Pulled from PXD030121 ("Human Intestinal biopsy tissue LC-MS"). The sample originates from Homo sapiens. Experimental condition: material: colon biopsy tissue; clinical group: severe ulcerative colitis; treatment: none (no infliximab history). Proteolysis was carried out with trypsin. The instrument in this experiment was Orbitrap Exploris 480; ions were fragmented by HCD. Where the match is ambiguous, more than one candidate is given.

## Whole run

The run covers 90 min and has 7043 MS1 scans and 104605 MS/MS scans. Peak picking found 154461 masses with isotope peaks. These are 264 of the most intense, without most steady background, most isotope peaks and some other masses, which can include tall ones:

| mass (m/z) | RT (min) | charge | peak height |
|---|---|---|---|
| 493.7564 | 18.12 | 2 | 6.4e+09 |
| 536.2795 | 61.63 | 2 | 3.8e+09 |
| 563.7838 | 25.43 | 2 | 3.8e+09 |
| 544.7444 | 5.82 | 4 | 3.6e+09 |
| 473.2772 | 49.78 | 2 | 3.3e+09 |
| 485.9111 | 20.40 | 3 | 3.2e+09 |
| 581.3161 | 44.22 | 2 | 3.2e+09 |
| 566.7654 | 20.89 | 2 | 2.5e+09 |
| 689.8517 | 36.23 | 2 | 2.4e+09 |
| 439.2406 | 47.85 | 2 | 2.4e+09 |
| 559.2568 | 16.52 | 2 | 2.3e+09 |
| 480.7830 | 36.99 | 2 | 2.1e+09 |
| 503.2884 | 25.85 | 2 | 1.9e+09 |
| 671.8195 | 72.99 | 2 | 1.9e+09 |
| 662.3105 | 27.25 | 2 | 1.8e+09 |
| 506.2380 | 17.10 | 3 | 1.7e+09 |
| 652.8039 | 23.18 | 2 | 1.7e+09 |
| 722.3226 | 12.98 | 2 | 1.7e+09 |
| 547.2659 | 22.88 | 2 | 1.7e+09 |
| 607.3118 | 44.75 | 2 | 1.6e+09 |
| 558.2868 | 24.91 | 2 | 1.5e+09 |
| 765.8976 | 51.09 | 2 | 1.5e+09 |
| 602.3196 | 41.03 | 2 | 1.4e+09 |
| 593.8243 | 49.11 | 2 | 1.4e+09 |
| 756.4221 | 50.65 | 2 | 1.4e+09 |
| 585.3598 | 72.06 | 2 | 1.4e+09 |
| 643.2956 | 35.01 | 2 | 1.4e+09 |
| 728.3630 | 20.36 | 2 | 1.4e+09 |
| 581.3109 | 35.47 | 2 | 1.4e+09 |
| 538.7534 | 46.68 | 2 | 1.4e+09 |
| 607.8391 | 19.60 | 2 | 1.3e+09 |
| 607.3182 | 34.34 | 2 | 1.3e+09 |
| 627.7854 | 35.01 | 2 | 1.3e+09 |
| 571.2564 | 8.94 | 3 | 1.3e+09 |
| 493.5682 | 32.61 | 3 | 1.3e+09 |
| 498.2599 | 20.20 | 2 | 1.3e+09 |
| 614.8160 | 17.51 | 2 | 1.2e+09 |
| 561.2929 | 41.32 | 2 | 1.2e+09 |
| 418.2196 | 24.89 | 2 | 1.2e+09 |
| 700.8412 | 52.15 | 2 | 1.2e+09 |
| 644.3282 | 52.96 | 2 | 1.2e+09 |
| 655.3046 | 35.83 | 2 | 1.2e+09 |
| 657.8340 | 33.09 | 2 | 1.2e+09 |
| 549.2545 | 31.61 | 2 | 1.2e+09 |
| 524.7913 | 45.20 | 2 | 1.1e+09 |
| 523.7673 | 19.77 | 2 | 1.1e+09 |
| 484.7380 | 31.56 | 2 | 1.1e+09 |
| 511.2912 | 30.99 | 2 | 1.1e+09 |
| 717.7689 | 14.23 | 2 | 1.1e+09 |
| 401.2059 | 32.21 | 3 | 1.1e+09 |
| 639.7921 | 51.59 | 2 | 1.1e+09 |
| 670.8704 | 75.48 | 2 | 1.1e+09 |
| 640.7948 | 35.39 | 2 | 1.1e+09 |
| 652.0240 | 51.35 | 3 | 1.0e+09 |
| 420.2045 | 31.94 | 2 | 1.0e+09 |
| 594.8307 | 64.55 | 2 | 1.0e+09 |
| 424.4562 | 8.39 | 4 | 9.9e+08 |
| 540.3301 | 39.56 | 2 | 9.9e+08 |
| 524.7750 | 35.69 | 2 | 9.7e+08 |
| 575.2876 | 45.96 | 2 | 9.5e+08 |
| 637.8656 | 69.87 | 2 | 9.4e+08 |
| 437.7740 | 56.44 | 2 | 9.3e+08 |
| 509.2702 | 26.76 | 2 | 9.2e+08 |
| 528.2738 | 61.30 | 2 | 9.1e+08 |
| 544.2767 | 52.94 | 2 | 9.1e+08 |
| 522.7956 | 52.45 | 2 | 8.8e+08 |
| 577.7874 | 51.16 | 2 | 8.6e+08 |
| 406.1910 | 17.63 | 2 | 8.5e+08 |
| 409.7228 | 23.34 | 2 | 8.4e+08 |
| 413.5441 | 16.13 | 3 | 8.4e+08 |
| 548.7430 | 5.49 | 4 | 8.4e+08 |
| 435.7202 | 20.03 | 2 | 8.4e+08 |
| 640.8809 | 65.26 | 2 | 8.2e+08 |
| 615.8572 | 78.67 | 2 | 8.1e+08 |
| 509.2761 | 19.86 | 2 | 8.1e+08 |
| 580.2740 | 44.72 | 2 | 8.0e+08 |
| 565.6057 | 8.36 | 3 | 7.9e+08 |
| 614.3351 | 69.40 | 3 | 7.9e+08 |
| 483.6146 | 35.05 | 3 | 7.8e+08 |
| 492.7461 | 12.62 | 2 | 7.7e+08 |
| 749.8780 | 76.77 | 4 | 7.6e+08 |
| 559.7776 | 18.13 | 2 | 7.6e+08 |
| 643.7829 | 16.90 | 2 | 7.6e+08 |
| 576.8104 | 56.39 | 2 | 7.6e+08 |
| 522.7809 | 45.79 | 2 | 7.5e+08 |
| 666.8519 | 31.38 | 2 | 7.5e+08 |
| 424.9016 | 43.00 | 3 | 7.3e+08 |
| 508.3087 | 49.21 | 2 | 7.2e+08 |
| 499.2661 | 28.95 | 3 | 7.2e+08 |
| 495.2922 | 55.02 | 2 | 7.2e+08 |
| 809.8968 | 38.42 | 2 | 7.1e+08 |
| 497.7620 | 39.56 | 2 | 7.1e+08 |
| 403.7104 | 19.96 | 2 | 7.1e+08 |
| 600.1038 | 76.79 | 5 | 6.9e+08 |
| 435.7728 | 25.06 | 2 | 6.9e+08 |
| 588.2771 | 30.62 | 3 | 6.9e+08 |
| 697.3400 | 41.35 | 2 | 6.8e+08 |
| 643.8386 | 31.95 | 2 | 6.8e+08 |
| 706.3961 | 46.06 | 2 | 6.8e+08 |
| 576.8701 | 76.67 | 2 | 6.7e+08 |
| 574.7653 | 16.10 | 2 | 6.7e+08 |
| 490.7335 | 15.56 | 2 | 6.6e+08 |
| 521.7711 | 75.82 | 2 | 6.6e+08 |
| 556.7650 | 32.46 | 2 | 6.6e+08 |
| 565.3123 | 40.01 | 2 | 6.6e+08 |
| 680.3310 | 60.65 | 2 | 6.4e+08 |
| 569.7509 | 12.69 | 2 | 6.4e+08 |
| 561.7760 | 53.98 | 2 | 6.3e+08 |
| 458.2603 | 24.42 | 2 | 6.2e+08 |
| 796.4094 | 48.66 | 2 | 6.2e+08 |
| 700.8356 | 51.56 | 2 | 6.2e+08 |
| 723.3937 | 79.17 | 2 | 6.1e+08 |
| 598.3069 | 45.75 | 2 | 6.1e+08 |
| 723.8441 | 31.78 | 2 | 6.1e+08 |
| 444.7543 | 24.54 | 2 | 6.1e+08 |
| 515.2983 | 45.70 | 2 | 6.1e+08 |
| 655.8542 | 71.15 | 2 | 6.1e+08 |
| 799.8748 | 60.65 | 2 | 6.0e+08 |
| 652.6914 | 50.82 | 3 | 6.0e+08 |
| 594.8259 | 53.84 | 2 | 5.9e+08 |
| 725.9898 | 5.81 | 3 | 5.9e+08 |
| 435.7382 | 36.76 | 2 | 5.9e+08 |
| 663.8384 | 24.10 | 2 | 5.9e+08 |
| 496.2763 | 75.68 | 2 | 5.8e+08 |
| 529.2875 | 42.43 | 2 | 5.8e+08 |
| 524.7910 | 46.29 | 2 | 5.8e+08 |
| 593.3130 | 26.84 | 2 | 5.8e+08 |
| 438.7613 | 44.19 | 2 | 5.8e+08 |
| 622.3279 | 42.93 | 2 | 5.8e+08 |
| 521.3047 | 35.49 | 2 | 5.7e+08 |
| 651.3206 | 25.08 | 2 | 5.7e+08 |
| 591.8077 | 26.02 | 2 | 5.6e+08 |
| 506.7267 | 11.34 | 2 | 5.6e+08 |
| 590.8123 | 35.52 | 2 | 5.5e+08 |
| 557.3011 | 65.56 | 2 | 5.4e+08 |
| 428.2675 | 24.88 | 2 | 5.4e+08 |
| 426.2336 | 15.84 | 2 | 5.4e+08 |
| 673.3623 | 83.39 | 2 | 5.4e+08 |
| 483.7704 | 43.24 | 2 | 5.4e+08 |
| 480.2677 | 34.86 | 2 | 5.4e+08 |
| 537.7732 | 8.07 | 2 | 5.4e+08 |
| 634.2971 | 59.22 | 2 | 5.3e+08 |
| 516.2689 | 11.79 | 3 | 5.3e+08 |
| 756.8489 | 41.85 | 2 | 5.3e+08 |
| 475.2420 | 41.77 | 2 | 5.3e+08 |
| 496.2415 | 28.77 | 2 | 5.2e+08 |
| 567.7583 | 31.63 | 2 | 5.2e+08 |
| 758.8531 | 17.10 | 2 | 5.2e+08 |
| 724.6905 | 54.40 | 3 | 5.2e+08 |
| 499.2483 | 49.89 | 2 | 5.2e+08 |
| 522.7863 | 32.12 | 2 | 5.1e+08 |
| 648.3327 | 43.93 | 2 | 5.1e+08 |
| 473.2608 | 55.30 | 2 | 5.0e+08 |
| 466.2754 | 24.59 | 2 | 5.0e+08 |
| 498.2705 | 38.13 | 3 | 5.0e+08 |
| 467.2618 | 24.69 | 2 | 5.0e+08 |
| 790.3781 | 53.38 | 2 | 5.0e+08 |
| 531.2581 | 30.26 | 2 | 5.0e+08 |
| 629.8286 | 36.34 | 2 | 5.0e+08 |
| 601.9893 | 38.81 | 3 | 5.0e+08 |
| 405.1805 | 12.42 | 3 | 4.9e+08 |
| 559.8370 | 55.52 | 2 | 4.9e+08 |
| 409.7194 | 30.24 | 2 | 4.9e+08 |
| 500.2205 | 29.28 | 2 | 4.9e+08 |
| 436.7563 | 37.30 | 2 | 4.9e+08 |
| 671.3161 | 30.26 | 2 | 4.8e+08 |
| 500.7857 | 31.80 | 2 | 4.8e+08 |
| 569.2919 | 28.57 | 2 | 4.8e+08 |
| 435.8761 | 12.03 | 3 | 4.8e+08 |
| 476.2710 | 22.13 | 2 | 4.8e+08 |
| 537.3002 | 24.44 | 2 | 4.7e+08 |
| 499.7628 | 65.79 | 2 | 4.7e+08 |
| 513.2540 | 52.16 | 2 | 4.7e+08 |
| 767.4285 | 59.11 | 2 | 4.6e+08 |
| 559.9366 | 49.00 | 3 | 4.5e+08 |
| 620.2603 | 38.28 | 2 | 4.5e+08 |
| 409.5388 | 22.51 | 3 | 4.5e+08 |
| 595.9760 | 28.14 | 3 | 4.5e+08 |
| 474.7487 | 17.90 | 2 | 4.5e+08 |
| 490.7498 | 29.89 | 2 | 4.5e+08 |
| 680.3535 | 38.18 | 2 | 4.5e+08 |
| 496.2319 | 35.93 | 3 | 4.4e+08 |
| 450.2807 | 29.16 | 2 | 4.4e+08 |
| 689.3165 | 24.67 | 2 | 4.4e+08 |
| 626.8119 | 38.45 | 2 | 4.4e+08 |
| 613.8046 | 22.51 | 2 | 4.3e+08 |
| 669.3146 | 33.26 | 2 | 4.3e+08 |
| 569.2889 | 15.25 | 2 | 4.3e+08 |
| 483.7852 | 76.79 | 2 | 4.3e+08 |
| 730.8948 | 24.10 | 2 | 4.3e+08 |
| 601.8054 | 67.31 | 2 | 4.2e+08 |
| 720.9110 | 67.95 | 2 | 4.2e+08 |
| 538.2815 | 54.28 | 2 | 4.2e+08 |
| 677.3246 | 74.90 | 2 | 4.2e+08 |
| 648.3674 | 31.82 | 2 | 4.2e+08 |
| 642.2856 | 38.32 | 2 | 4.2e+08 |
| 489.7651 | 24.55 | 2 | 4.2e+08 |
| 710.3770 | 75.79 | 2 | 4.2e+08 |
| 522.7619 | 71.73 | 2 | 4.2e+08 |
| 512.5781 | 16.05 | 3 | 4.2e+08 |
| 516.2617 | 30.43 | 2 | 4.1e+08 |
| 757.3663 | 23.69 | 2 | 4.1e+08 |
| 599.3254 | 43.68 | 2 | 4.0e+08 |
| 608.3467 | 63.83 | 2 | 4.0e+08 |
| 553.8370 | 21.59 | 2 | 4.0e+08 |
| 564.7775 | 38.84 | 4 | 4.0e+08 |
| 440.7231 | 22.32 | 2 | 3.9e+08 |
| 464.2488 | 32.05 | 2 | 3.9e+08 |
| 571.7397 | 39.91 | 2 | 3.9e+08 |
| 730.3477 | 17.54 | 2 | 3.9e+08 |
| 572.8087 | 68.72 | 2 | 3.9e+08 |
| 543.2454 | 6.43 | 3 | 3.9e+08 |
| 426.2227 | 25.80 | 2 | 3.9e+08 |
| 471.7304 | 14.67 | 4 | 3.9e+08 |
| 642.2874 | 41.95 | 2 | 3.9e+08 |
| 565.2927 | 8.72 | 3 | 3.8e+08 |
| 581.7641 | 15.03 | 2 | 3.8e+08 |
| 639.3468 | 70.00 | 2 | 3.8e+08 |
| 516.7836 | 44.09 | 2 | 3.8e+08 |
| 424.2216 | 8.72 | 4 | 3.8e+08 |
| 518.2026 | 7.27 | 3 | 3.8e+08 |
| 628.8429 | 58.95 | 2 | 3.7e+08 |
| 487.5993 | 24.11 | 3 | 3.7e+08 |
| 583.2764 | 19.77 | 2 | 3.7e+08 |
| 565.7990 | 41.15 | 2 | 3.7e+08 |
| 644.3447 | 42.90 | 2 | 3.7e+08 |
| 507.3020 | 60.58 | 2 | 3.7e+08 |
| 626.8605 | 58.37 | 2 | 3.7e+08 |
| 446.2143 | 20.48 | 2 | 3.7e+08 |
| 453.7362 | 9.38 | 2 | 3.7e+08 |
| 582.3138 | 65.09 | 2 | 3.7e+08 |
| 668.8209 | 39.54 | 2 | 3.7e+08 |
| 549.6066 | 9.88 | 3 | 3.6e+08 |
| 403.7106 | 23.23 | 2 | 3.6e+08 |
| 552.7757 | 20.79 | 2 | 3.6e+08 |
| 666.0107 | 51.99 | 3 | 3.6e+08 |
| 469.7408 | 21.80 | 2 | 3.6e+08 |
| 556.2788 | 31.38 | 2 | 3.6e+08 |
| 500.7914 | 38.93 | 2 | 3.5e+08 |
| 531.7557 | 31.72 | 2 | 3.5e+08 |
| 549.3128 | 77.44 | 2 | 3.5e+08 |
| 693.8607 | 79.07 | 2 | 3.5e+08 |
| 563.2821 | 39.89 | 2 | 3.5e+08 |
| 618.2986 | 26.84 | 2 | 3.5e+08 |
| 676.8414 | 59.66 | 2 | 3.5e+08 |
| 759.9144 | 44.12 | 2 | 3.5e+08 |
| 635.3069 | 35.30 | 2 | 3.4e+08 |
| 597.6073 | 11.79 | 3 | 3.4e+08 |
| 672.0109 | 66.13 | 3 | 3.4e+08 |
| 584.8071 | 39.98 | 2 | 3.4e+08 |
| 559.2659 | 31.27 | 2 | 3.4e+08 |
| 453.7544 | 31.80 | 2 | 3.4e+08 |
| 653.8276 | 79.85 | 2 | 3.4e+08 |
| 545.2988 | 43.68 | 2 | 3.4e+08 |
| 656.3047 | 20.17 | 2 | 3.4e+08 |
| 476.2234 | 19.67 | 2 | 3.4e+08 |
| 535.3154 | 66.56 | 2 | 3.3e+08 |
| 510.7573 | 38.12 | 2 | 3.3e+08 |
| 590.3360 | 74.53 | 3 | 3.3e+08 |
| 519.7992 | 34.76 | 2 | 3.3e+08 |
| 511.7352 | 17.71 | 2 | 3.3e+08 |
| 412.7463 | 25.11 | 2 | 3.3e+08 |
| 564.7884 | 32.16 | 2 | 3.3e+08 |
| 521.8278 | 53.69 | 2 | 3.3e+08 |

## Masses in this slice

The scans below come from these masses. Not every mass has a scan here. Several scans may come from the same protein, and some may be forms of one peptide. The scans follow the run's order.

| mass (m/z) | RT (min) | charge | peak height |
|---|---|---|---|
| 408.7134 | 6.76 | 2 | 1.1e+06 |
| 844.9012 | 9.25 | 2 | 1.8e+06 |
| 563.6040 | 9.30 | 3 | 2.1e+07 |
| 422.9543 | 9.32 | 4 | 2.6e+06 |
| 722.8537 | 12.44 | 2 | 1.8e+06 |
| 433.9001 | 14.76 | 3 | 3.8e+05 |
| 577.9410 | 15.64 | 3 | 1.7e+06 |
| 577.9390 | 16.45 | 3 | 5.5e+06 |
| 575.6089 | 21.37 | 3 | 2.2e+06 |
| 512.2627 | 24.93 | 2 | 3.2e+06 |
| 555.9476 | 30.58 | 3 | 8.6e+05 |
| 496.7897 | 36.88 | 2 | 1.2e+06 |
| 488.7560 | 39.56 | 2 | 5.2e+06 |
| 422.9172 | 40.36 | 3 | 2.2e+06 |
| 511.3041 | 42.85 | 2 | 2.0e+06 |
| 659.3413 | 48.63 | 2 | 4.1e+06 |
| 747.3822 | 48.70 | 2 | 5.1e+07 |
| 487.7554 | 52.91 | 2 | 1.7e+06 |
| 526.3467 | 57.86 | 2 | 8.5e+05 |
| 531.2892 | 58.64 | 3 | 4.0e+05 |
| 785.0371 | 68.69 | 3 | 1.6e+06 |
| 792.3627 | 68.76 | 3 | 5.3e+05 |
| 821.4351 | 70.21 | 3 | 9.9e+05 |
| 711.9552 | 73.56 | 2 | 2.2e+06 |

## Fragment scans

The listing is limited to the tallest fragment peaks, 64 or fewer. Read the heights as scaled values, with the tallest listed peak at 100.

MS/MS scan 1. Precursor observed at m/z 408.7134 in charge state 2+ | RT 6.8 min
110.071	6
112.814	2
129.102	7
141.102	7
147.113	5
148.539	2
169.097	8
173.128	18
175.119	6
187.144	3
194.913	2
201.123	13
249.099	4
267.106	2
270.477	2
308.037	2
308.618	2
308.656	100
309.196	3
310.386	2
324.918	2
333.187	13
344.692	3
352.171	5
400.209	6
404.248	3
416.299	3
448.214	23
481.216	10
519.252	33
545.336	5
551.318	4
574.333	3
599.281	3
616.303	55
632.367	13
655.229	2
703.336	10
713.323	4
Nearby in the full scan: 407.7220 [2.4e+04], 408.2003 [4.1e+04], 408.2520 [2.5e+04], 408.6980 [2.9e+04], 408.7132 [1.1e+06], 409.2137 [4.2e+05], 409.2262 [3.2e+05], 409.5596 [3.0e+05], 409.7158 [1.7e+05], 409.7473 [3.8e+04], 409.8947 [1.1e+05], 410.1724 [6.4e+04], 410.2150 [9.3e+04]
Assigned peaks:
- 175.119: y1 +R
- 333.187: y3 +GT
- 448.214: y4 +D
- 519.252: y5 +A
- 616.303: y6 +P
- 308.656: y6++
- 703.336: y7 +S
- 352.171: y7++
- 201.123: b2 +LS
- 599.281: y6-NH3
- 173.128: a2
- 141.102: internal PA-CO
- 169.097: internal PA
Ranking:
* LSPADGTR, 0.99
Source protein: Collagen alpha-1(XII) chain (COL12A1, Q99715)
Probable second peptide in the scan: HQTNISELKR, charge 3, m/z 409.23; its peaks: y3 416.299, b4 481.216, y4 545.336, y5 632.367

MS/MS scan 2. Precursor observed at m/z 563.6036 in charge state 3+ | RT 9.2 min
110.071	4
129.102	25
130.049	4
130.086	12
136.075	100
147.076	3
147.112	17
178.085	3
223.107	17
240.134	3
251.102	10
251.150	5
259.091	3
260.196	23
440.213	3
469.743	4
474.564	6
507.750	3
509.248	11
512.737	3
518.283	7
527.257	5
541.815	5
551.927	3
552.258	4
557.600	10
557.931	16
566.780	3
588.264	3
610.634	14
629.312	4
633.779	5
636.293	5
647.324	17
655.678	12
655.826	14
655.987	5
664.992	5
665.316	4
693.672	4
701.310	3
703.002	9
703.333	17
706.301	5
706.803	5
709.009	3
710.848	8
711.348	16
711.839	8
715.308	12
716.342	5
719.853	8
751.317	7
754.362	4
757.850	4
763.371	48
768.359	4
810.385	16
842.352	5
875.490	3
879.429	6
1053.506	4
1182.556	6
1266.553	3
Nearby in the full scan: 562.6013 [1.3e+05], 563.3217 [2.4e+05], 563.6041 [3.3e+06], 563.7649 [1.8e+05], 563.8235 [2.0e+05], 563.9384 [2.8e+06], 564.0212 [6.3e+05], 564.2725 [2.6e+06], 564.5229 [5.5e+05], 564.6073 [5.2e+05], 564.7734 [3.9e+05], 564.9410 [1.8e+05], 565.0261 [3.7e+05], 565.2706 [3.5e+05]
Assigned peaks:
- 147.112: y1 +K
- 260.196: y2 +I
- 518.283: y4 +EE
- 647.324: y5 +E
- 810.385: y6 +Y
- 469.743: y7++ +K
- 1053.506: y8 +D
- 527.257: y8++
- 1182.556: y9 +E
- 655.826: y10++ +K
- 719.853: y11++ +Q
- 763.371: y12++ +S
- 509.248: y12+++
- 251.102: b2 +YS
- 636.293: b5 +QKE
- 751.317: b6 +D
- 440.213: b7++ +K
- 715.308: b11++
- 129.102: y1-H2O
- 130.086: y1-NH3
- 629.312: y5-H2O
- 710.848: y11-H2O++
- 711.348: y11-NH3++
- 754.362: y12-H2O++
- 512.737: b8-H2O++
- 706.301: b11-H2O++
- 223.107: a2
- 557.600: p-H2O+++
- 557.931: p-NH3+++
- 259.091: internal EE
- 136.075: immonium Y
- 706.803: b11-H2O++ isotope
Ranking:
* YSQKEDKYEEEIK, 0.99
Source protein: Tropomyosin alpha-3 chain (TPM3, P06753)

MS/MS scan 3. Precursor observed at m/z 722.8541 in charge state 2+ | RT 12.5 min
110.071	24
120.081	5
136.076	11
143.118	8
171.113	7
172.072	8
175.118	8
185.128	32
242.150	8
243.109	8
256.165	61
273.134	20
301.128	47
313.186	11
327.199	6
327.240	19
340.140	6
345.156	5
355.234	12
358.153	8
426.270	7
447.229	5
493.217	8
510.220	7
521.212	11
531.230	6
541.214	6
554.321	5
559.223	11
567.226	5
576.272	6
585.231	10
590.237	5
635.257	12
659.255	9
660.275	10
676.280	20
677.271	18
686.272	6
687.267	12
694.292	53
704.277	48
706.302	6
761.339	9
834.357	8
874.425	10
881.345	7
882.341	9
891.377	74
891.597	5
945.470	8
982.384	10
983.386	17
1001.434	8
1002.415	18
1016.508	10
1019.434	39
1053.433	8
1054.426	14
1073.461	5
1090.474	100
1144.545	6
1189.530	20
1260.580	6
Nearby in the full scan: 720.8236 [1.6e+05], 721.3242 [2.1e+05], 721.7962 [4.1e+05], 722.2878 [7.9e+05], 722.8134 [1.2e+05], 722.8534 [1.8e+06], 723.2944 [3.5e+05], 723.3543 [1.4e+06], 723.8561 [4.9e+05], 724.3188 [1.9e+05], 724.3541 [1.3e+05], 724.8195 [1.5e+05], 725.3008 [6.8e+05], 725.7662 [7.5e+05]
Assigned peaks:
- 175.118: y1 +R
- 447.229: y4 +NAS
- 576.272: y5 +E
- 834.357: y7 +EE
- 891.377: y8 +G
- 1019.434: y9 +Q
- 510.220: y9++
- 1090.474: y10 +A
- 1189.530: y11 +V
- 1260.580: y12 +A
- 185.128: b2 +LA
- 256.165: b3 +A
- 355.234: b4 +V
- 426.270: b5 +A
- 1001.434: y9-H2O
- 1002.415: y9-NH3
- 327.240: a4
- 143.118: internal AV-CO
- 171.113: internal AV
- 242.150: internal AAV
- 313.186: internal AAVA
Ranking:
* LAAVAQGEEENASR, 0.99
Source protein: GRIP and coiled-coil domain-containing protein 2 (GCC2, Q8IWJ2)

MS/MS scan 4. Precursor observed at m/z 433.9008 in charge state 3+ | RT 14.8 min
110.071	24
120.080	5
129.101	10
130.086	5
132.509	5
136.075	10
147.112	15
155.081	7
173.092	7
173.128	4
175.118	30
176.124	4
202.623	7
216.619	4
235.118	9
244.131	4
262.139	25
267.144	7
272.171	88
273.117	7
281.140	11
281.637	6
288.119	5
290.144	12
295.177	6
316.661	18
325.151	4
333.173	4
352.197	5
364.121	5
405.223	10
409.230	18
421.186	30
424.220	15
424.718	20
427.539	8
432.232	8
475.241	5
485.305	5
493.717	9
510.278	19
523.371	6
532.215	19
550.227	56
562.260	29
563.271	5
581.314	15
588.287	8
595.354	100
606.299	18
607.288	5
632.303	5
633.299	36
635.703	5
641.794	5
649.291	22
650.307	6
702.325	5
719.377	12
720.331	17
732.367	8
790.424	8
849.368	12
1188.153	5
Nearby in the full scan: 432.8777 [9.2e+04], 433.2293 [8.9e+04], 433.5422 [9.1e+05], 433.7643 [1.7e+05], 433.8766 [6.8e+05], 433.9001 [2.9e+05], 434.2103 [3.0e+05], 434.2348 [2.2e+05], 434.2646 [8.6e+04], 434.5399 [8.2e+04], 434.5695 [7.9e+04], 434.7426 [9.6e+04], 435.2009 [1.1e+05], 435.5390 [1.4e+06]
Assigned peaks:
- 175.118: y1 +R
- 409.230: y3 +PH
- 510.278: y4 +T
- 581.314: y5 +A
- 235.118: b2 +HP
- 405.223: b4 +GL
- 606.299: b6 +SN
- 719.377: b7 +L
- 790.424: b8 +A
- 588.287: b6-H2O
- 110.071: immonium H
Ranking:
* HPGLSNLATPHR, 0.98
Source protein: KICSTOR complex protein SZT2 (SZT2, Q5T011)

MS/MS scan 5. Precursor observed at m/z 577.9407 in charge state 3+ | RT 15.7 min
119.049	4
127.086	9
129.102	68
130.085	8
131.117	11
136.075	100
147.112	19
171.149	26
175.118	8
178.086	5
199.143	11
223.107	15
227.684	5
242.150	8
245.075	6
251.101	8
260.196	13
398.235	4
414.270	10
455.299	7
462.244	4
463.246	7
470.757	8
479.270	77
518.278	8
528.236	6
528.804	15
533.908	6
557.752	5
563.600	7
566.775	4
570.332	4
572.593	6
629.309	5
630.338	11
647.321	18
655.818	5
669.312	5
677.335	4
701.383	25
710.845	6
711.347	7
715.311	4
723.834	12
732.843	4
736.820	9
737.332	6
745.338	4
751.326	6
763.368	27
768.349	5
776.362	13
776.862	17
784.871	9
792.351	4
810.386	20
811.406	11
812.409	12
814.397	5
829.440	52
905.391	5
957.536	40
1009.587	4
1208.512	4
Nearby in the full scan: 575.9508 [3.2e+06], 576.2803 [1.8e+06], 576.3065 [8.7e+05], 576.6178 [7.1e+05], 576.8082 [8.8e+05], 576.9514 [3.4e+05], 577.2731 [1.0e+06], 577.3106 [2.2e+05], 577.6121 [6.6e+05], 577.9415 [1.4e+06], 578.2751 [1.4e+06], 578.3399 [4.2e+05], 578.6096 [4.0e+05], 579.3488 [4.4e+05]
Against scan 2, the neutral mass is about 43.01 Da heavier. Recurring here: that scan's b2, b6, y1, y2, y4, y5 and y6. Shifted by that mass, divided by the ion's charge: scan 2's b11++ to 736.820, y10++ to 677.335, y12++ to 784.871.
Assigned peaks:
- 147.112: y1 +K
- 260.196: y2 +I
- 518.278: y4 +EE
- 647.321: y5 +E
- 810.386: y6 +Y
- 677.335: y10++
- 784.871: y12++ +SQ
- 251.101: b2 +YS
- 751.326: b6
- 736.820: b11++
- 129.102: y1-H2O
- 130.085: y1-NH3
- 629.309: y5-H2O
- 1208.512: y9-NH3
- 732.843: y11-NH3++
- 776.362: y12-NH3++
- 905.391: b7-NH3
- 223.107: a2
- 136.075: immonium Y
- 776.862: y12-NH3++ isotope
Ranking:
* YSQKEDK(carb)YEEEIK, 0.90
Source protein: Tropomyosin alpha-3 chain (TPM3, P06753)

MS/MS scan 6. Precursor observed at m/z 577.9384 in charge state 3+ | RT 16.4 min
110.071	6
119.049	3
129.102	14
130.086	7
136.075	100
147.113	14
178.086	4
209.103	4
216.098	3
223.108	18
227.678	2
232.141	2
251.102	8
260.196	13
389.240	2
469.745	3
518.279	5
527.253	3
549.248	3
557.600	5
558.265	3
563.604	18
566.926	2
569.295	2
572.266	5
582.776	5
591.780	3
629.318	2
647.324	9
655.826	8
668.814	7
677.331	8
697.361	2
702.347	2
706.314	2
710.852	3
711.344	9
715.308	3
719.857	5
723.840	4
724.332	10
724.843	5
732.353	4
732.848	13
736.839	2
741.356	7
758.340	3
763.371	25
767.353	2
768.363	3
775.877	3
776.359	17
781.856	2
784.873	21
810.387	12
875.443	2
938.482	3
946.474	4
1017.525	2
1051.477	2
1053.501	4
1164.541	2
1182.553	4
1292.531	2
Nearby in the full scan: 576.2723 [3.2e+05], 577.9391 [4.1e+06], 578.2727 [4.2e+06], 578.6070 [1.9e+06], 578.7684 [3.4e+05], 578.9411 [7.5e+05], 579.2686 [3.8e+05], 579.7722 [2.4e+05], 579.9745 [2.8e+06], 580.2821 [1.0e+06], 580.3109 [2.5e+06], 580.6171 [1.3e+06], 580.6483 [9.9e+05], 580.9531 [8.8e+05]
Same precursor as scan 5. A modification may sit on another residue here, which would move the fragments between the two sites. Recurring here: that scan's b2, y1, y2, y4, y5, y6, y10++ and y12++.
Assigned peaks:
- 147.113: y1 +K
- 260.196: y2 +I
- 389.240: y3 +E
- 518.279: y4 +E
- 647.324: y5 +E
- 810.387: y6 +Y
- 938.482: y7 +K
- 469.745: y7++
- 1053.501: y8 +D
- 527.253: y8++
- 1182.553: y9 +E
- 591.780: y9++
- 677.331: y10++ +K(carb)
- 741.356: y11++ +Q
- 784.873: y12++ +S
- 251.102: b2 +YS
- 129.102: y1-H2O
- 130.086: y1-NH3
- 629.318: y5-H2O
- 1164.541: y9-H2O
- 582.776: y9-H2O++
- 668.814: y10-NH3++
- 732.353: y11-H2O++
- 732.848: y11-NH3++
- 775.877: y12-H2O++
- 776.359: y12-NH3++
- 223.108: a2
- 572.266: p-NH3+++
- 216.098: internal SQ
- 136.075: immonium Y
Ranking:
* YSQK(carb)EDKYEEEIK, 0.90
Source protein: Tropomyosin alpha-3 chain (TPM3, P06753)

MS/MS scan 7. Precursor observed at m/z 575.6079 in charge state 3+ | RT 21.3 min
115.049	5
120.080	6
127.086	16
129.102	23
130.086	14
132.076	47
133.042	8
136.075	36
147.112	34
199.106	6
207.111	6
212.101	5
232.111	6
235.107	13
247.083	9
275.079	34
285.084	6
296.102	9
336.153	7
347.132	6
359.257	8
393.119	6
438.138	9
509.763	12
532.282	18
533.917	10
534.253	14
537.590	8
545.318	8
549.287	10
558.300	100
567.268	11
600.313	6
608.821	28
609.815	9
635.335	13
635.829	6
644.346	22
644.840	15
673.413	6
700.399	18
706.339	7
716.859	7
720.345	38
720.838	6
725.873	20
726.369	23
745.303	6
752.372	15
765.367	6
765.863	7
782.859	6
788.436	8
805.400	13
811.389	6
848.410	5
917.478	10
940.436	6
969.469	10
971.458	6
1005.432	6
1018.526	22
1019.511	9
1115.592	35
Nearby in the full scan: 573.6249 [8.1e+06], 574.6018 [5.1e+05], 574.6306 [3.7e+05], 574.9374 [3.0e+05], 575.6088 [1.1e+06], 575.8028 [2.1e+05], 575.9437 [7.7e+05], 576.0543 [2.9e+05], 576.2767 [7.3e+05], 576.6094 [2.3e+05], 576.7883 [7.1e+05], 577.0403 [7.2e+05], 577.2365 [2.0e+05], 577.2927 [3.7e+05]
Assigned peaks:
- 147.112: y1 +K
- 359.257: y3 +LV
- 545.318: y5 +AD
- 673.413: y6 +K
- 788.436: y7 +D
- 917.478: y8 +E
- 1018.526: y9 +T
- 509.763: y9++
- 1115.592: y10 +P
- 558.300: y10++
- 608.821: y11++ +T
- 644.346: y12++ +A
- 725.873: y13++ +Y
- 537.590: y14+++ +C(cam)
- 275.079: b2 +NC(cam)
- 438.138: b3 +Y
- 129.102: y1-H2O
- 130.086: y1-NH3
- 549.287: y10-H2O++
- 600.313: y11-NH3++
- 635.335: y12-H2O++
- 635.829: y12-NH3++
- 716.859: y13-H2O++
- 247.083: a2
- 199.106: internal TP
- 207.111: internal YA-CO
- 235.107: internal YA
- 336.153: internal YAT
- 133.042: immonium C(cam)
- 136.075: immonium Y
- 726.369: y13++ isotope
Ranking:
* NC(cam)YATPTEDKADLVK, 0.99
Source protein: Pancreatic secretory granule membrane major glycoprotein GP2 (GP2, P55259)

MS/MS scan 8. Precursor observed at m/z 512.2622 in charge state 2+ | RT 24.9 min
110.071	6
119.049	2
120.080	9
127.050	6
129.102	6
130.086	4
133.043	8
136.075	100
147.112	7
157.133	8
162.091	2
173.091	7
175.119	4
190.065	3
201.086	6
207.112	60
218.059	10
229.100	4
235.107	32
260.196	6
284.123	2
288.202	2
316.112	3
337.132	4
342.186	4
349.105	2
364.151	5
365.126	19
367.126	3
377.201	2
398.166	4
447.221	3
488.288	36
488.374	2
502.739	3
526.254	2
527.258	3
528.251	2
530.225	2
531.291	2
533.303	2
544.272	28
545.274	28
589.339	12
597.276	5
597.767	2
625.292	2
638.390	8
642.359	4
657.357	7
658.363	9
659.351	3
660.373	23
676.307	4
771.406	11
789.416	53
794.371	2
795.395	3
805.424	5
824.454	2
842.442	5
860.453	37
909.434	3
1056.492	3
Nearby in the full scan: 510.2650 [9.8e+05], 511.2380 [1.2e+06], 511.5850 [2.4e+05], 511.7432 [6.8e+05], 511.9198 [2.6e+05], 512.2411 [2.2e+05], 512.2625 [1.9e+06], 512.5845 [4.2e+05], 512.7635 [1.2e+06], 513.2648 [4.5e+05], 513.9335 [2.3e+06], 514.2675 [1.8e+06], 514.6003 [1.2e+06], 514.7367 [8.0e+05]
Assigned peaks:
- 147.112: y1 +K
- 260.196: y2 +L
- 488.288: y4 +PM
- 589.339: y5 +T
- 660.373: y6 +A
- 789.416: y7 +E
- 860.453: y8 +A
- 235.107: b2 +YA
- 364.151: b3 +E
- 129.102: y1-H2O
- 130.086: y1-NH3
- 642.359: y6-H2O
- 771.406: y7-H2O
- 842.442: y8-H2O
- 207.112: a2
- 173.091: internal AT
- 201.086: internal AE
- 229.100: internal PM
- 342.186: internal PML
- 136.075: immonium Y
Ranking:
* YAEATPMLK, 0.99
Source protein: CYFIP-related Rac1 interactor B (CYRIB, Q9NUQ9) (or a close relative)

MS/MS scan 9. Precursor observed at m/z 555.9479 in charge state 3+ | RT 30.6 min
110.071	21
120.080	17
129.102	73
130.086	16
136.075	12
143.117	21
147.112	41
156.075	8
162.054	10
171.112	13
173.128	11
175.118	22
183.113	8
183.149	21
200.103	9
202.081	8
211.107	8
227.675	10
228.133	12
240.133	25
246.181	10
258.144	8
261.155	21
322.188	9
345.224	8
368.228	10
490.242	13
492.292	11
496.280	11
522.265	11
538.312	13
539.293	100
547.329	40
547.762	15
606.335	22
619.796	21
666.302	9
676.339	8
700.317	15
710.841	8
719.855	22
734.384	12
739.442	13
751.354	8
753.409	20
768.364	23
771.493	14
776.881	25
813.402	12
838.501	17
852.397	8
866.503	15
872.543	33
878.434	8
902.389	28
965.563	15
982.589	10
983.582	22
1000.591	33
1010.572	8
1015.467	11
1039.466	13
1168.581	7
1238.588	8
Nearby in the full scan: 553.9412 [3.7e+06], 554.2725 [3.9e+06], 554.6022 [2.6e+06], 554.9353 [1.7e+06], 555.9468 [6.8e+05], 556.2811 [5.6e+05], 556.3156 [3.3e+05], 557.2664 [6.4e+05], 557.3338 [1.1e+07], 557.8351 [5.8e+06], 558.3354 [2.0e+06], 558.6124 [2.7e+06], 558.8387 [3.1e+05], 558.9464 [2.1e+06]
Assigned peaks:
- 147.112: y1 +K
- 261.155: y2 +N
- 751.354: y6
- 1238.588: y10
- 619.796: y10++
- 676.339: y11++ +L
- 719.855: y12++ +S
- 776.881: y13++ +N
- 228.133: b2 +IN
- 129.102: y1-H2O
- 130.086: y1-NH3
- 710.841: y12-H2O++
- 768.364: y13-NH3++
- 211.107: b2-NH3
- 120.080: immonium F
Ranking:
* INSLTEEKDDFINK, 0.99
Source protein: GRIP and coiled-coil domain-containing protein 2 (GCC2, Q8IWJ2)

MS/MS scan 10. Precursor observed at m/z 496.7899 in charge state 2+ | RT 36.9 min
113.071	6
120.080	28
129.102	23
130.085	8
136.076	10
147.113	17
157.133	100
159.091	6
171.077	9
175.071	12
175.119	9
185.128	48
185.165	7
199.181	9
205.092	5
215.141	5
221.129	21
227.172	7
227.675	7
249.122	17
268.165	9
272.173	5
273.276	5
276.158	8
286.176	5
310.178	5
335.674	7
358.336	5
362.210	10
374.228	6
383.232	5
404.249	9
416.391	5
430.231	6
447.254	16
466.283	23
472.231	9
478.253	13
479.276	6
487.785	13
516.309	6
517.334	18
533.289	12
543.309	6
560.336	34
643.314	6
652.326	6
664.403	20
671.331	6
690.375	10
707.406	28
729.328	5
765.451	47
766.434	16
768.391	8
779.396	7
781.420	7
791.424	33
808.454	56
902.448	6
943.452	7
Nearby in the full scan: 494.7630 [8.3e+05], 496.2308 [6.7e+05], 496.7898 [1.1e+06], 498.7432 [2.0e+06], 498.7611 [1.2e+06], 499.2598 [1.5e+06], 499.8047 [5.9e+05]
Assigned peaks:
- 147.113: y1 +K
- 276.158: y2 +E
- 447.254: y3 +K(carb)
- 560.336: y4 +I
- 707.406: y5 +F
- 808.454: y6 +T
- 185.128: b2 +AL
- 286.176: b3 +T
- 129.102: y1-H2O
- 130.085: y1-NH3
- 430.231: y3-NH3
- 543.309: y4-NH3
- 690.375: y5-NH3
- 791.424: y6-NH3
- 268.165: b3-H2O
- 157.133: a2
- 487.785: p-H2O++
- 221.129: internal TF-CO
- 249.122: internal TF
- 362.210: internal LTF
- 120.080: immonium F
Ranking:
* ALTFIK(carb)EK, 0.90
Source protein: Collagen alpha-1(XII) chain (COL12A1, Q99715)

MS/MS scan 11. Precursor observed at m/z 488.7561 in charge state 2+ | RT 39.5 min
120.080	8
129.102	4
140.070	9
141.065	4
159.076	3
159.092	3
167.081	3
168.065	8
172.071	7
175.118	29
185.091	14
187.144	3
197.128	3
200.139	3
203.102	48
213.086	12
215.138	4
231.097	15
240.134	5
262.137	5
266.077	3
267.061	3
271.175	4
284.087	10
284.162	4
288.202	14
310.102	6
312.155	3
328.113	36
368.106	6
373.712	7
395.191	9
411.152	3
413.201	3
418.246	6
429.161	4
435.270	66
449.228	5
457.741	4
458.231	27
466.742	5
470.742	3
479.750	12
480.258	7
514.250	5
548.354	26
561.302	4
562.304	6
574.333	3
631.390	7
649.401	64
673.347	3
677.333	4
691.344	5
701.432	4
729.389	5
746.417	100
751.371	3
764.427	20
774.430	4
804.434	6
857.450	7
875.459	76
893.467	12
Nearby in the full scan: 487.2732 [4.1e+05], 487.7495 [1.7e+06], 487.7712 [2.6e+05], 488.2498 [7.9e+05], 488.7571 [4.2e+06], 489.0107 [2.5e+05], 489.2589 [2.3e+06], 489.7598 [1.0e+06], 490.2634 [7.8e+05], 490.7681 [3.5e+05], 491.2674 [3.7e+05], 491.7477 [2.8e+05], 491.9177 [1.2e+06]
Assigned peaks:
- 175.118: y1 +R
- 288.202: y2 +L
- 435.270: y3 +F
- 548.354: y4 +I
- 649.401: y5 +T
- 746.417: y6 +D(-h2o)
- 373.712: y6++
- 875.459: y7 +E
- 231.097: b2 +TE
- 328.113: b3 +D(-h2o)
- 429.161: b4 +T
- 271.175: y2-NH3
- 418.246: y3-NH3
- 631.390: y5-H2O
- 729.389: y6-NH3
- 857.450: y7-H2O
- 213.086: b2-H2O
- 310.102: b3-H2O
- 411.152: b4-H2O
- 203.102: a2
- 479.750: p-H2O++
- 187.144: internal TI-CO
- 197.128: internal TI-H2O
- 215.138: internal TI
- 312.155: internal D(-h2o)TI
- 120.080: immonium F
Ranking:
* TED(-h2o)TIFLR, 0.90
Source protein: Alpha-1-acid glycoprotein 1 (ORM1, P02763) (or a close relative)

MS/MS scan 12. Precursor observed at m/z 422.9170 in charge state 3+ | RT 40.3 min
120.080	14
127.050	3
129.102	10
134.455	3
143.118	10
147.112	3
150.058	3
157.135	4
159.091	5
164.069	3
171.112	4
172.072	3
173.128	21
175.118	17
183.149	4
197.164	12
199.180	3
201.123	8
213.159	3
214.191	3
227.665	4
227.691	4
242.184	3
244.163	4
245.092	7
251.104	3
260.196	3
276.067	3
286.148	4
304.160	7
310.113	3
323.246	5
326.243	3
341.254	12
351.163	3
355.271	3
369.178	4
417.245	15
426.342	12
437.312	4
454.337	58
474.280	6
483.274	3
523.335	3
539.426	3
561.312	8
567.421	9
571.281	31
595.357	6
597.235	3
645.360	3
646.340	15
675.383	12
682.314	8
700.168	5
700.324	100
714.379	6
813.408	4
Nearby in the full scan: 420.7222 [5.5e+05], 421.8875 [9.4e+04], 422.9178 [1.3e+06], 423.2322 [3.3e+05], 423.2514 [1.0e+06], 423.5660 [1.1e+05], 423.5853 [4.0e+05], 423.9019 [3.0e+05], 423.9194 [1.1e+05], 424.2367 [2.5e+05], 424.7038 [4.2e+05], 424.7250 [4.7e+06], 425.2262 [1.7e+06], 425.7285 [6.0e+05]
Assigned peaks:
- 175.118: y1 +R
- 304.160: y2 +E
- 417.245: y3 +L
- 571.281: y5 +GD(-h2o)
- 700.324: y6 +E
- 813.408: y7 +I
- 242.184: b2 +KL
- 341.254: b3 +V
- 454.337: b4 +I
- 567.421: b5 +I
- 286.148: y2-H2O
- 682.314: y6-H2O
- 561.312: y10-NH3++
- 323.246: b3-H2O
- 437.312: b4-NH3
- 214.191: a2
- 426.342: a4
- 539.426: a5
- 213.159: internal LV
- 326.243: internal LVI
Ranking:
* KLVIIEGD(-h2o)LER, 0.85
Source protein: Tropomyosin alpha-3 chain (TPM3, P06753)

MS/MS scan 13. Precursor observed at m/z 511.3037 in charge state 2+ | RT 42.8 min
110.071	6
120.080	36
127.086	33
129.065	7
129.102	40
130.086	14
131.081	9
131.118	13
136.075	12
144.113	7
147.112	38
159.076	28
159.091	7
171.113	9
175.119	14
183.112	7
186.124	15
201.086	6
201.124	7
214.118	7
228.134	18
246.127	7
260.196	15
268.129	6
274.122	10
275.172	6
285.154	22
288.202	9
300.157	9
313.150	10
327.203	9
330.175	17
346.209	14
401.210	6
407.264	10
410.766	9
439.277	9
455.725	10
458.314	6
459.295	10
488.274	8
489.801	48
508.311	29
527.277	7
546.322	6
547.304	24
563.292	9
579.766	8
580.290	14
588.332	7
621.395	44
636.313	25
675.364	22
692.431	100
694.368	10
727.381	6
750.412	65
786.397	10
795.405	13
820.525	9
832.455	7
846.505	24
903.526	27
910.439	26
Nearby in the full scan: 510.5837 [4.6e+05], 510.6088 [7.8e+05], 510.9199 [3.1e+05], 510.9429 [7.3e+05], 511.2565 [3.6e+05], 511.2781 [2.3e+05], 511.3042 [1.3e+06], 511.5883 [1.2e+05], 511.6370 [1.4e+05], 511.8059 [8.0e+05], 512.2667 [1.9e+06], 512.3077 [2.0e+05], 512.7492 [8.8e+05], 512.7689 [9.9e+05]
Assigned peaks: nothing assigned
Ranking: none found

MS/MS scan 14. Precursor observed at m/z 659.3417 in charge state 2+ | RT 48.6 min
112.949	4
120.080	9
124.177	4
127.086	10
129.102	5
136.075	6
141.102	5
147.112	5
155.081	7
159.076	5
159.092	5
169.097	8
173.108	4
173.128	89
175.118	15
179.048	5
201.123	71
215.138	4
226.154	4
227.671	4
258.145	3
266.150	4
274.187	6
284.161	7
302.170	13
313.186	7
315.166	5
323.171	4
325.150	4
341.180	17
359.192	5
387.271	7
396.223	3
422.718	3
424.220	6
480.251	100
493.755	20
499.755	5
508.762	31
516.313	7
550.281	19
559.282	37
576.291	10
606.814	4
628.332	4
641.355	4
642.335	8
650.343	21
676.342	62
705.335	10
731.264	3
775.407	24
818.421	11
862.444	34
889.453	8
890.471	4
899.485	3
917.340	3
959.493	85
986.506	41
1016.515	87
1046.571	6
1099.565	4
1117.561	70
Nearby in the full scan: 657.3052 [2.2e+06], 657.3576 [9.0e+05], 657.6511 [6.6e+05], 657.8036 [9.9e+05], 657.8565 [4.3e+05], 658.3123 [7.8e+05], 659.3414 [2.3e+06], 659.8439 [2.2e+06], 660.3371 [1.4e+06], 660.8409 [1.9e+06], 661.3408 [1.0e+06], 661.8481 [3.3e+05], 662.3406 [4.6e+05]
Assigned peaks:
- 175.118: y1 +R
- 274.187: y2 +V
- 387.271: y3 +L
- 516.313: y4 +E
- 676.342: y5 +C(cam)
- 775.407: y6 +V
- 862.444: y7 +S
- 959.493: y8 +P
- 480.251: y8++
- 1016.515: y9 +G
- 508.762: y9++
- 1117.561: y10 +T
- 559.282: y10++
- 201.123: b2 +SL
- 302.170: b3 +T
- 359.192: b4 +G
- 642.335: b7 +PSV
- 422.718: y7-H2O++
- 499.755: y9-H2O++
- 1099.565: y10-H2O
- 550.281: y10-H2O++
- 606.814: y11-H2O++
- 284.161: b3-H2O
- 341.180: b4-H2O
- 173.128: a2
- 650.343: p-H2O++
- 127.086: internal GP-CO
- 155.081: internal GP
- 159.076: internal TG
- 215.138: internal LT
Ranking:
* SLTGPSVC(cam)ELVR, 0.99
Source protein: Glutamine amidotransferase-like class 1 domain-containing protein 1 (GATD1, Q8NB37)

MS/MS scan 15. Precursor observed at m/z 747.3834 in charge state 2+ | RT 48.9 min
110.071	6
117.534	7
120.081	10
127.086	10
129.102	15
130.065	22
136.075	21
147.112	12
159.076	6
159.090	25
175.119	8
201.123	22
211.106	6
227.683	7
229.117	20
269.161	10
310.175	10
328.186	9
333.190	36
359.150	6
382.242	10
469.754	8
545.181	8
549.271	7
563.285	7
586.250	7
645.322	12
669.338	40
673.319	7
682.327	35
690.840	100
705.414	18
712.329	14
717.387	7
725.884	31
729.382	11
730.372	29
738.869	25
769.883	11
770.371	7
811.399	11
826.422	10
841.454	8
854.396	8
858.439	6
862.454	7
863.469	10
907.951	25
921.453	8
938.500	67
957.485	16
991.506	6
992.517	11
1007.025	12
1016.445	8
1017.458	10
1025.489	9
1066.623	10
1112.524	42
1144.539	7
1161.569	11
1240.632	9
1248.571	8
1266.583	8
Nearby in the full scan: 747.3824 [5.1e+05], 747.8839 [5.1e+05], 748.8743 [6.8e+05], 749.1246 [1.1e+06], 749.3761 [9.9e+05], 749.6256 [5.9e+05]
Assigned peaks:
- 147.112: y1 +K
- 333.190: y2 +W
- 549.271: y4 +TD
- 712.329: y5 +Y
- 811.399: y6 +V
- 1025.489: y8 +DV
- 1112.524: y9 +S
- 690.840: y11++ +PK(carb)
- 382.242: b3 +IPK(carb)
- 1161.569: b10
- 129.102: y1-H2O
- 1266.583: y10-NH3
- 682.327: y11-NH3++
- 1144.539: b10-NH3
- 738.869: p-NH3++
- 136.075: immonium Y
- 159.090: immonium W
Ranking:
* IPK(carb)SDVVYTDWK, 0.60
* (carb)-IPKSDVVYTDWK, 0.25
Same sequence; the site is what is uncertain.
Source protein: Alpha-1-acid glycoprotein 1 (ORM1, P02763)

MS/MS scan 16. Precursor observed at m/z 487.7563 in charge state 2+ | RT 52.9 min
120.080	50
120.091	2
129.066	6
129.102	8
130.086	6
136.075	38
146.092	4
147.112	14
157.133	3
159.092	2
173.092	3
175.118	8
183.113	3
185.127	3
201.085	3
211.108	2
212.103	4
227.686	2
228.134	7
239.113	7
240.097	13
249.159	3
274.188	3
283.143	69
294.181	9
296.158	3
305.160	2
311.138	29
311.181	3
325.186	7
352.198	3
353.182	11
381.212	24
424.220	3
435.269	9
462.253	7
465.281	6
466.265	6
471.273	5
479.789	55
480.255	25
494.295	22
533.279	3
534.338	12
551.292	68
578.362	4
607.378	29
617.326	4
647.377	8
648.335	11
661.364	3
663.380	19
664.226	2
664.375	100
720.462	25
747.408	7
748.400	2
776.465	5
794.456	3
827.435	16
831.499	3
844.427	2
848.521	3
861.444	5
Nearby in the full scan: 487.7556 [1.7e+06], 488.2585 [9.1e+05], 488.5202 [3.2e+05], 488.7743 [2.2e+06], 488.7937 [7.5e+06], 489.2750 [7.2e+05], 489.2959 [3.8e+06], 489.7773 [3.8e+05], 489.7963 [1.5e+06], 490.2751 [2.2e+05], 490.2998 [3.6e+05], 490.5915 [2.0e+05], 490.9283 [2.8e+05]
Assigned peaks:
- 175.118: y1 +R
- 480.255: y4 +SAF
- 551.292: y5 +A
- 664.375: y6 +I
- 827.435: y7 +Y
- 311.138: b2 +FY
- 424.220: b3 +I
- 305.160: y2-NH3
- 533.279: y5-H2O
- 283.143: a2
- 157.133: internal IA-CO
- 185.127: internal IA
- 120.080: immonium F
- 136.075: immonium Y
Ranking:
* FYIASAFR, 0.99
Source protein: Alpha-1-acid glycoprotein 1 (ORM1, P02763) (or a close relative)

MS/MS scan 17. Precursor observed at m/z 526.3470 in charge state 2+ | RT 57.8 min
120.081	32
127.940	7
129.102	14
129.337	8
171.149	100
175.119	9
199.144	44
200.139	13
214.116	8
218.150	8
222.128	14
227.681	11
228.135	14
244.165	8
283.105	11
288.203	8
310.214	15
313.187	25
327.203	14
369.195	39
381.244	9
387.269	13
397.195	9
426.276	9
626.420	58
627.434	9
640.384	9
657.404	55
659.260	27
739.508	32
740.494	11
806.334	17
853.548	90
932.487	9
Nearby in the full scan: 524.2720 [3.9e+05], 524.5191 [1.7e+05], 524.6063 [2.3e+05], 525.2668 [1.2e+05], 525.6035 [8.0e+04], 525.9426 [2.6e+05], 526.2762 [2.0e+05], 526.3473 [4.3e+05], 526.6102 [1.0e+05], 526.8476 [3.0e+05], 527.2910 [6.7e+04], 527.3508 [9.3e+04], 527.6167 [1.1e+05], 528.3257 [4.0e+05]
Assigned peaks:
- 218.150: y2 +AK
- 626.420: y6
- 739.508: y7 +I
- 853.548: y8 +N
- 199.144: b2 +VV
- 313.187: b3 +N
- 129.102: y1-H2O
- 200.139: y2-H2O
- 171.149: a2
- 228.135: internal NI
- 310.214: internal IVP
- 327.203: internal VNI
Ranking:
* VVNIVPVIAK, 0.90
Source protein: Septin-9 (SEPTIN9, Q9UHD8)
Probable second peptide in the scan: DKGQDDFLGNVVLR, charge 3, m/z 525.94; its peaks: y1 175.119, y2 288.203, y3 387.269, y6 657.404, b6 659.260, b7 806.334

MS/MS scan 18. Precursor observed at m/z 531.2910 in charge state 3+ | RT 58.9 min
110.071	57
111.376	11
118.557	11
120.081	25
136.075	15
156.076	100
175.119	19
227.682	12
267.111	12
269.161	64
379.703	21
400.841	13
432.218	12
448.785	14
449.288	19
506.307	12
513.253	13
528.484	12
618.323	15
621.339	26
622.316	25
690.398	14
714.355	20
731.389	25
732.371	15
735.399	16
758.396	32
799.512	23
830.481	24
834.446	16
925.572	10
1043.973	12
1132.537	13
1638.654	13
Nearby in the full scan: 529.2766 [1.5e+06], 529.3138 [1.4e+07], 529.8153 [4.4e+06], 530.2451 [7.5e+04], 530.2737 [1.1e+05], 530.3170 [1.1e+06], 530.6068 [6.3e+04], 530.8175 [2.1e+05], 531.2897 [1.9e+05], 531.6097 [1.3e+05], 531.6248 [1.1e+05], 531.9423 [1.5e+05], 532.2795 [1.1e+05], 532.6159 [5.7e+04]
Assigned peaks:
- 175.119: y1 +R
- 506.307: y4 +FAL
- 621.339: y5 +D
- 758.396: y6 +H
- 379.703: y6++
- 267.111: b2 +HE
- 622.316: b5 +ELI
- 735.399: b6 +L
- 110.071: immonium H
- 120.081: immonium F
Ranking:
* HEELILVHDFALR, 0.99
Source protein: Ankyrin repeat domain-containing protein SOWAHD (SOWAHD, A6NJG2)

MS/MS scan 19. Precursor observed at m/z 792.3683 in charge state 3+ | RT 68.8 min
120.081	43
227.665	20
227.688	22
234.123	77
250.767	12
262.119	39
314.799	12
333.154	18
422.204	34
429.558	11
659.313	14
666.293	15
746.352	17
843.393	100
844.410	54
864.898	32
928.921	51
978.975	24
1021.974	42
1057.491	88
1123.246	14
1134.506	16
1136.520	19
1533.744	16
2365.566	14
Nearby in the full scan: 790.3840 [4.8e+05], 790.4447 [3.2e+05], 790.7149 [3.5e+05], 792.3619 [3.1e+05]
Assigned peaks:
- 659.313: y5
- 746.352: y6 +S
- 843.393: y7 +P
- 422.204: y7++
- 1134.506: y10 +GSF
- 864.898: y16++
- 928.921: y17++ +Q
- 1021.974: y19++ +SV
- 1057.491: y20++ +A
- 262.119: b2 +NF
- 333.154: b3 +A
- 1136.520: b11-H2O
- 234.123: a2
- 120.081: immonium F
Ranking:
* NFASVQGVSLESGSFPSYSAYR with a sodium ion in place of a proton (+21.982 Da) (unlocalised), 0.40
Source protein: Collagen alpha-1(XII) chain (COL12A1, Q99715), if the peptide is right

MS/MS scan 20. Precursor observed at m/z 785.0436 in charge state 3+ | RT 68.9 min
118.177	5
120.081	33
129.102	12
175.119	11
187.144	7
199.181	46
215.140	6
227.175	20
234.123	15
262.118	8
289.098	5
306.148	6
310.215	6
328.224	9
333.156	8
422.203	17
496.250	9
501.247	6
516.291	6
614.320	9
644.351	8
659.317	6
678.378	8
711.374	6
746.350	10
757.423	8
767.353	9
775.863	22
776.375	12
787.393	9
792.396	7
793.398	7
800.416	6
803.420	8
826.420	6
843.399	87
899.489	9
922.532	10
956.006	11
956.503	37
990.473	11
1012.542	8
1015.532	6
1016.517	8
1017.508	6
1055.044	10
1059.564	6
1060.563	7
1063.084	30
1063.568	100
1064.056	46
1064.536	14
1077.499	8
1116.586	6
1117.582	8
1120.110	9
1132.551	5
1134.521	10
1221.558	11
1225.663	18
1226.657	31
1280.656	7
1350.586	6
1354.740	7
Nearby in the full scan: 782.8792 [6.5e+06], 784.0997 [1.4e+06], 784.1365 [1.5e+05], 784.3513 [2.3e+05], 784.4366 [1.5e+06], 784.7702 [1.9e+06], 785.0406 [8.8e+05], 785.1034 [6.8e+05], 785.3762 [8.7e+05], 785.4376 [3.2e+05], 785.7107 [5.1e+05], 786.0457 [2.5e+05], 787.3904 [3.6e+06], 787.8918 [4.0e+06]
Assigned peaks:
- 175.119: y1 +R
- 496.250: y4 +SAY
- 659.317: y5 +Y
- 746.350: y6 +S
- 843.399: y7 +P
- 422.203: y7++
- 990.473: y8 +F
- 1077.499: y9 +S
- 1134.521: y10 +G
- 1221.558: y11 +S
- 1350.586: y12 +E
- 775.863: y14++ +SL
- 262.118: b2 +NF
- 333.156: b3 +A
- 803.420: b8
- 1132.551: b11 +SLE
- 767.353: y14-NH3++
- 501.247: b5-H2O
- 234.123: a2
- 306.148: internal FAS
- 120.081: immonium F
Ranking:
* NFASVQGVSLESGSFPSYSAYR, 0.99
Source protein: Collagen alpha-1(XII) chain (COL12A1, Q99715)

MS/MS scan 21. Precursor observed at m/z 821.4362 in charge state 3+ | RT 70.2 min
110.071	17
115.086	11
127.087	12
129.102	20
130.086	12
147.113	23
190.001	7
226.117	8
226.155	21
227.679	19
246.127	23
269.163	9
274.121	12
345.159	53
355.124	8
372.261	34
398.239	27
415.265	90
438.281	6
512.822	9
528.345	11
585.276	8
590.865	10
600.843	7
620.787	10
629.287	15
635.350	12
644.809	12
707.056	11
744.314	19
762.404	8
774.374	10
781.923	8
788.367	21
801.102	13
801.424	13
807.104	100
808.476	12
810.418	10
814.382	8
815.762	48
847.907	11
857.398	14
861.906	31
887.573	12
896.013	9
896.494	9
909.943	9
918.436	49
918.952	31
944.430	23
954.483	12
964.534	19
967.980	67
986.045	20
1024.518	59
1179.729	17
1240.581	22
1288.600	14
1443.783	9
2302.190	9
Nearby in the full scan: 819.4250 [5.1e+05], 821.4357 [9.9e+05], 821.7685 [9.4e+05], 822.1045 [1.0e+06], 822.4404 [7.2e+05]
Assigned peaks:
- 147.113: y1 +K
- 415.265: y3 +PK(carb)
- 528.345: y4 +I
- 887.573: y7 +FLV
- 512.822: y8++ +H
- 986.045: y17++
- 274.121: b2 +C(cam)L
- 345.159: b3 +A
- 629.287: b5 +FH
- 744.314: b6 +D
- 857.398: b7 +I
- 944.430: b8 +S
- 585.276: b10++ +PQ
- 1240.581: b11 +A
- 620.787: b11++
- 788.367: b14++ +PTH
- 861.906: b15++ +F
- 918.436: b16++ +L
- 967.980: b17++ +V
- 1024.518: b18++ +I
- 129.102: y1-H2O
- 130.086: y1-NH3
- 398.239: y3-NH3
- 909.943: b16-NH3++
- 246.127: a2
- 815.762: p-NH3+++
- 226.117: internal PQ
- 269.163: internal PK(carb)
- 110.071: immonium H
Ranking:
* C(cam)LAFHDISPQAPTHFLVIPK(carb)K, 0.90
Source protein: Adenosine 5'-monophosphoramidase HINT1 (HINT1, P49773)

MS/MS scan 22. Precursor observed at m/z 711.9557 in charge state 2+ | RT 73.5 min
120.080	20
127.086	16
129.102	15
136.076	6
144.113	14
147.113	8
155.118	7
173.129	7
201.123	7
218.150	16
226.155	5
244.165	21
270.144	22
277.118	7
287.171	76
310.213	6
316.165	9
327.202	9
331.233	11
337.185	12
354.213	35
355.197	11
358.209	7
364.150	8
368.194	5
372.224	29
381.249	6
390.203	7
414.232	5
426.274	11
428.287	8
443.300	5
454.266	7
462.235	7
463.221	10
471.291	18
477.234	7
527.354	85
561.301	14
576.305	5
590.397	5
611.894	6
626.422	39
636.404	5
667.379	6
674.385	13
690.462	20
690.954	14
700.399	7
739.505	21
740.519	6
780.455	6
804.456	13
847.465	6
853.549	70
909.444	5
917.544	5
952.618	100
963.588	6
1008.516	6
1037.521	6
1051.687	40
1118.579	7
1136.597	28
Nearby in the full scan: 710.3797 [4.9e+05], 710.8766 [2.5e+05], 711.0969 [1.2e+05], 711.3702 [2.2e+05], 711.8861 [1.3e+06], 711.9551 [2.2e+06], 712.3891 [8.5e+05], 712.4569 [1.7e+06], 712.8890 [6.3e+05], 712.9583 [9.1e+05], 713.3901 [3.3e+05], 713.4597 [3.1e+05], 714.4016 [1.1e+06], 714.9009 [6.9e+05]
Relative to scan 17, this peptide measures about 371.22 Da heavier. Recurring here: that scan's y2, y6, y7 and y8.
Assigned peaks:
- 147.113: y1 +K
- 218.150: y2 +A
- 331.233: y3 +I
- 527.354: y5 +PV
- 626.422: y6 +V
- 739.505: y7 +I
- 853.549: y8 +N
- 952.618: y9 +V
- 1051.687: y10 +V
- 611.894: y11++ +K(carb)
- 201.123: b2 +LS
- 372.224: b3 +K(carb)
- 471.291: b4 +V
- 129.102: y1-H2O
- 354.213: b3-H2O
- 355.197: b3-NH3
- 454.266: b4-NH3
- 667.379: b6-NH3
- 780.455: b7-NH3
- 173.129: a2
- 443.300: a4
- 310.213: internal IVP
- 327.202: internal VNI
- 358.209: internal SK(carb)V
- 381.249: internal PVIA
Ranking:
* LSK(carb)VVNIVPVIAK, 0.90
Source protein: Septin-9 (SEPTIN9, Q9UHD8)

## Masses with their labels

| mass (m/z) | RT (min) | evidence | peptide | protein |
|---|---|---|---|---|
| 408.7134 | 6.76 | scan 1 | LSPADGTR | COL12A1 |
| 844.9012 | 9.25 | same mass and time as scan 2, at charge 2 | YSQKEDKYEEEIK | TPM3 |
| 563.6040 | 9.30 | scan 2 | YSQKEDKYEEEIK | TPM3 |
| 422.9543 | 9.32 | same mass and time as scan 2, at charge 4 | YSQKEDKYEEEIK | TPM3 |
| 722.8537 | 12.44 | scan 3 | LAAVAQGEEENASR | GCC2 |
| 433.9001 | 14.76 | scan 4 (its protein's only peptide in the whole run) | HPGLSNLATPHR | SZT2 (rests on one peptide) |
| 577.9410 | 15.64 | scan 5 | YSQKEDK(carb)YEEEIK | TPM3 |
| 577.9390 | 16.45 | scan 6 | YSQK(carb)EDKYEEEIK | TPM3 |
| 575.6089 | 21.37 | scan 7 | NC(cam)YATPTEDKADLVK | GP2 |
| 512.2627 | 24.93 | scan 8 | YAEATPMLK | CYRIB (or a close relative) |
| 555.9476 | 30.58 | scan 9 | INSLTEEKDDFINK | GCC2 |
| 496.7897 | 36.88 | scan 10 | ALTFIK(carb)EK | COL12A1 |
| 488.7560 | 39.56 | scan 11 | TED(-h2o)TIFLR | ORM1 (or a close relative) |
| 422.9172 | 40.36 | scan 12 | KLVIIEGD(-h2o)LER | TPM3 |
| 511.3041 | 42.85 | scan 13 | no label | - |
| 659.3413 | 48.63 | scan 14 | SLTGPSVC(cam)ELVR | GATD1 |
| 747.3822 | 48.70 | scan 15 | IPK(carb)SDVVYTDWK (site uncertain) | ORM1 |
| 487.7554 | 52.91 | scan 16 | FYIASAFR | ORM1 (or a close relative) |
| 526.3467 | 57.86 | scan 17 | VVNIVPVIAK | SEPTIN9 |
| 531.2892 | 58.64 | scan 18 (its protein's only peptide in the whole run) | HEELILVHDFALR | SOWAHD (rests on one peptide) |
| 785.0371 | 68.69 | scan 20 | NFASVQGVSLESGSFPSYSAYR | COL12A1 |
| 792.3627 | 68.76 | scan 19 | NFASVQGVSLESGSFPSYSAYR + a sodium ion in place of a proton (+21.982 Da) (site open) (only a guess) | COL12A1, if the peptide is right |
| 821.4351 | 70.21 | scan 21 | C(cam)LAFHDISPQAPTHFLVIPK(carb)K | HINT1 |
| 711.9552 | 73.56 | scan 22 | LSK(carb)VVNIVPVIAK | SEPTIN9 |

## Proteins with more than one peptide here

- Scans 1, 10 and 20: 3 peptides of Collagen alpha-1(XII) chain (COL12A1, Q99715). These scans cover residues 2237-2244, 2406-2413 and 2533-2554 of its 3063 residues. Scan 19 may belong here too.
- Scans 2, 5, 6 and 12: 2 peptides of Tropomyosin alpha-3 chain (TPM3, P06753). These scans cover residues 169-179 and 215-227 of its 285 residues.
- Scans 3 and 9: 2 peptides of GRIP and coiled-coil domain-containing protein 2 (GCC2, Q8IWJ2). These scans cover residues 589-602 and 1656-1669 of its 1684 residues.
- Scans 11, 15 and 16: 3 peptides of Alpha-1-acid glycoprotein 1 (ORM1, P02763). These scans cover residues 44-51, 74-81 and 168-179 of its 201 residues. 2 of the peptides could also come from a close relative.
- Scans 17 and 22: 2 peptides of Septin-9 (SEPTIN9, Q9UHD8). These scans cover residues 433-445 of its 586 residues.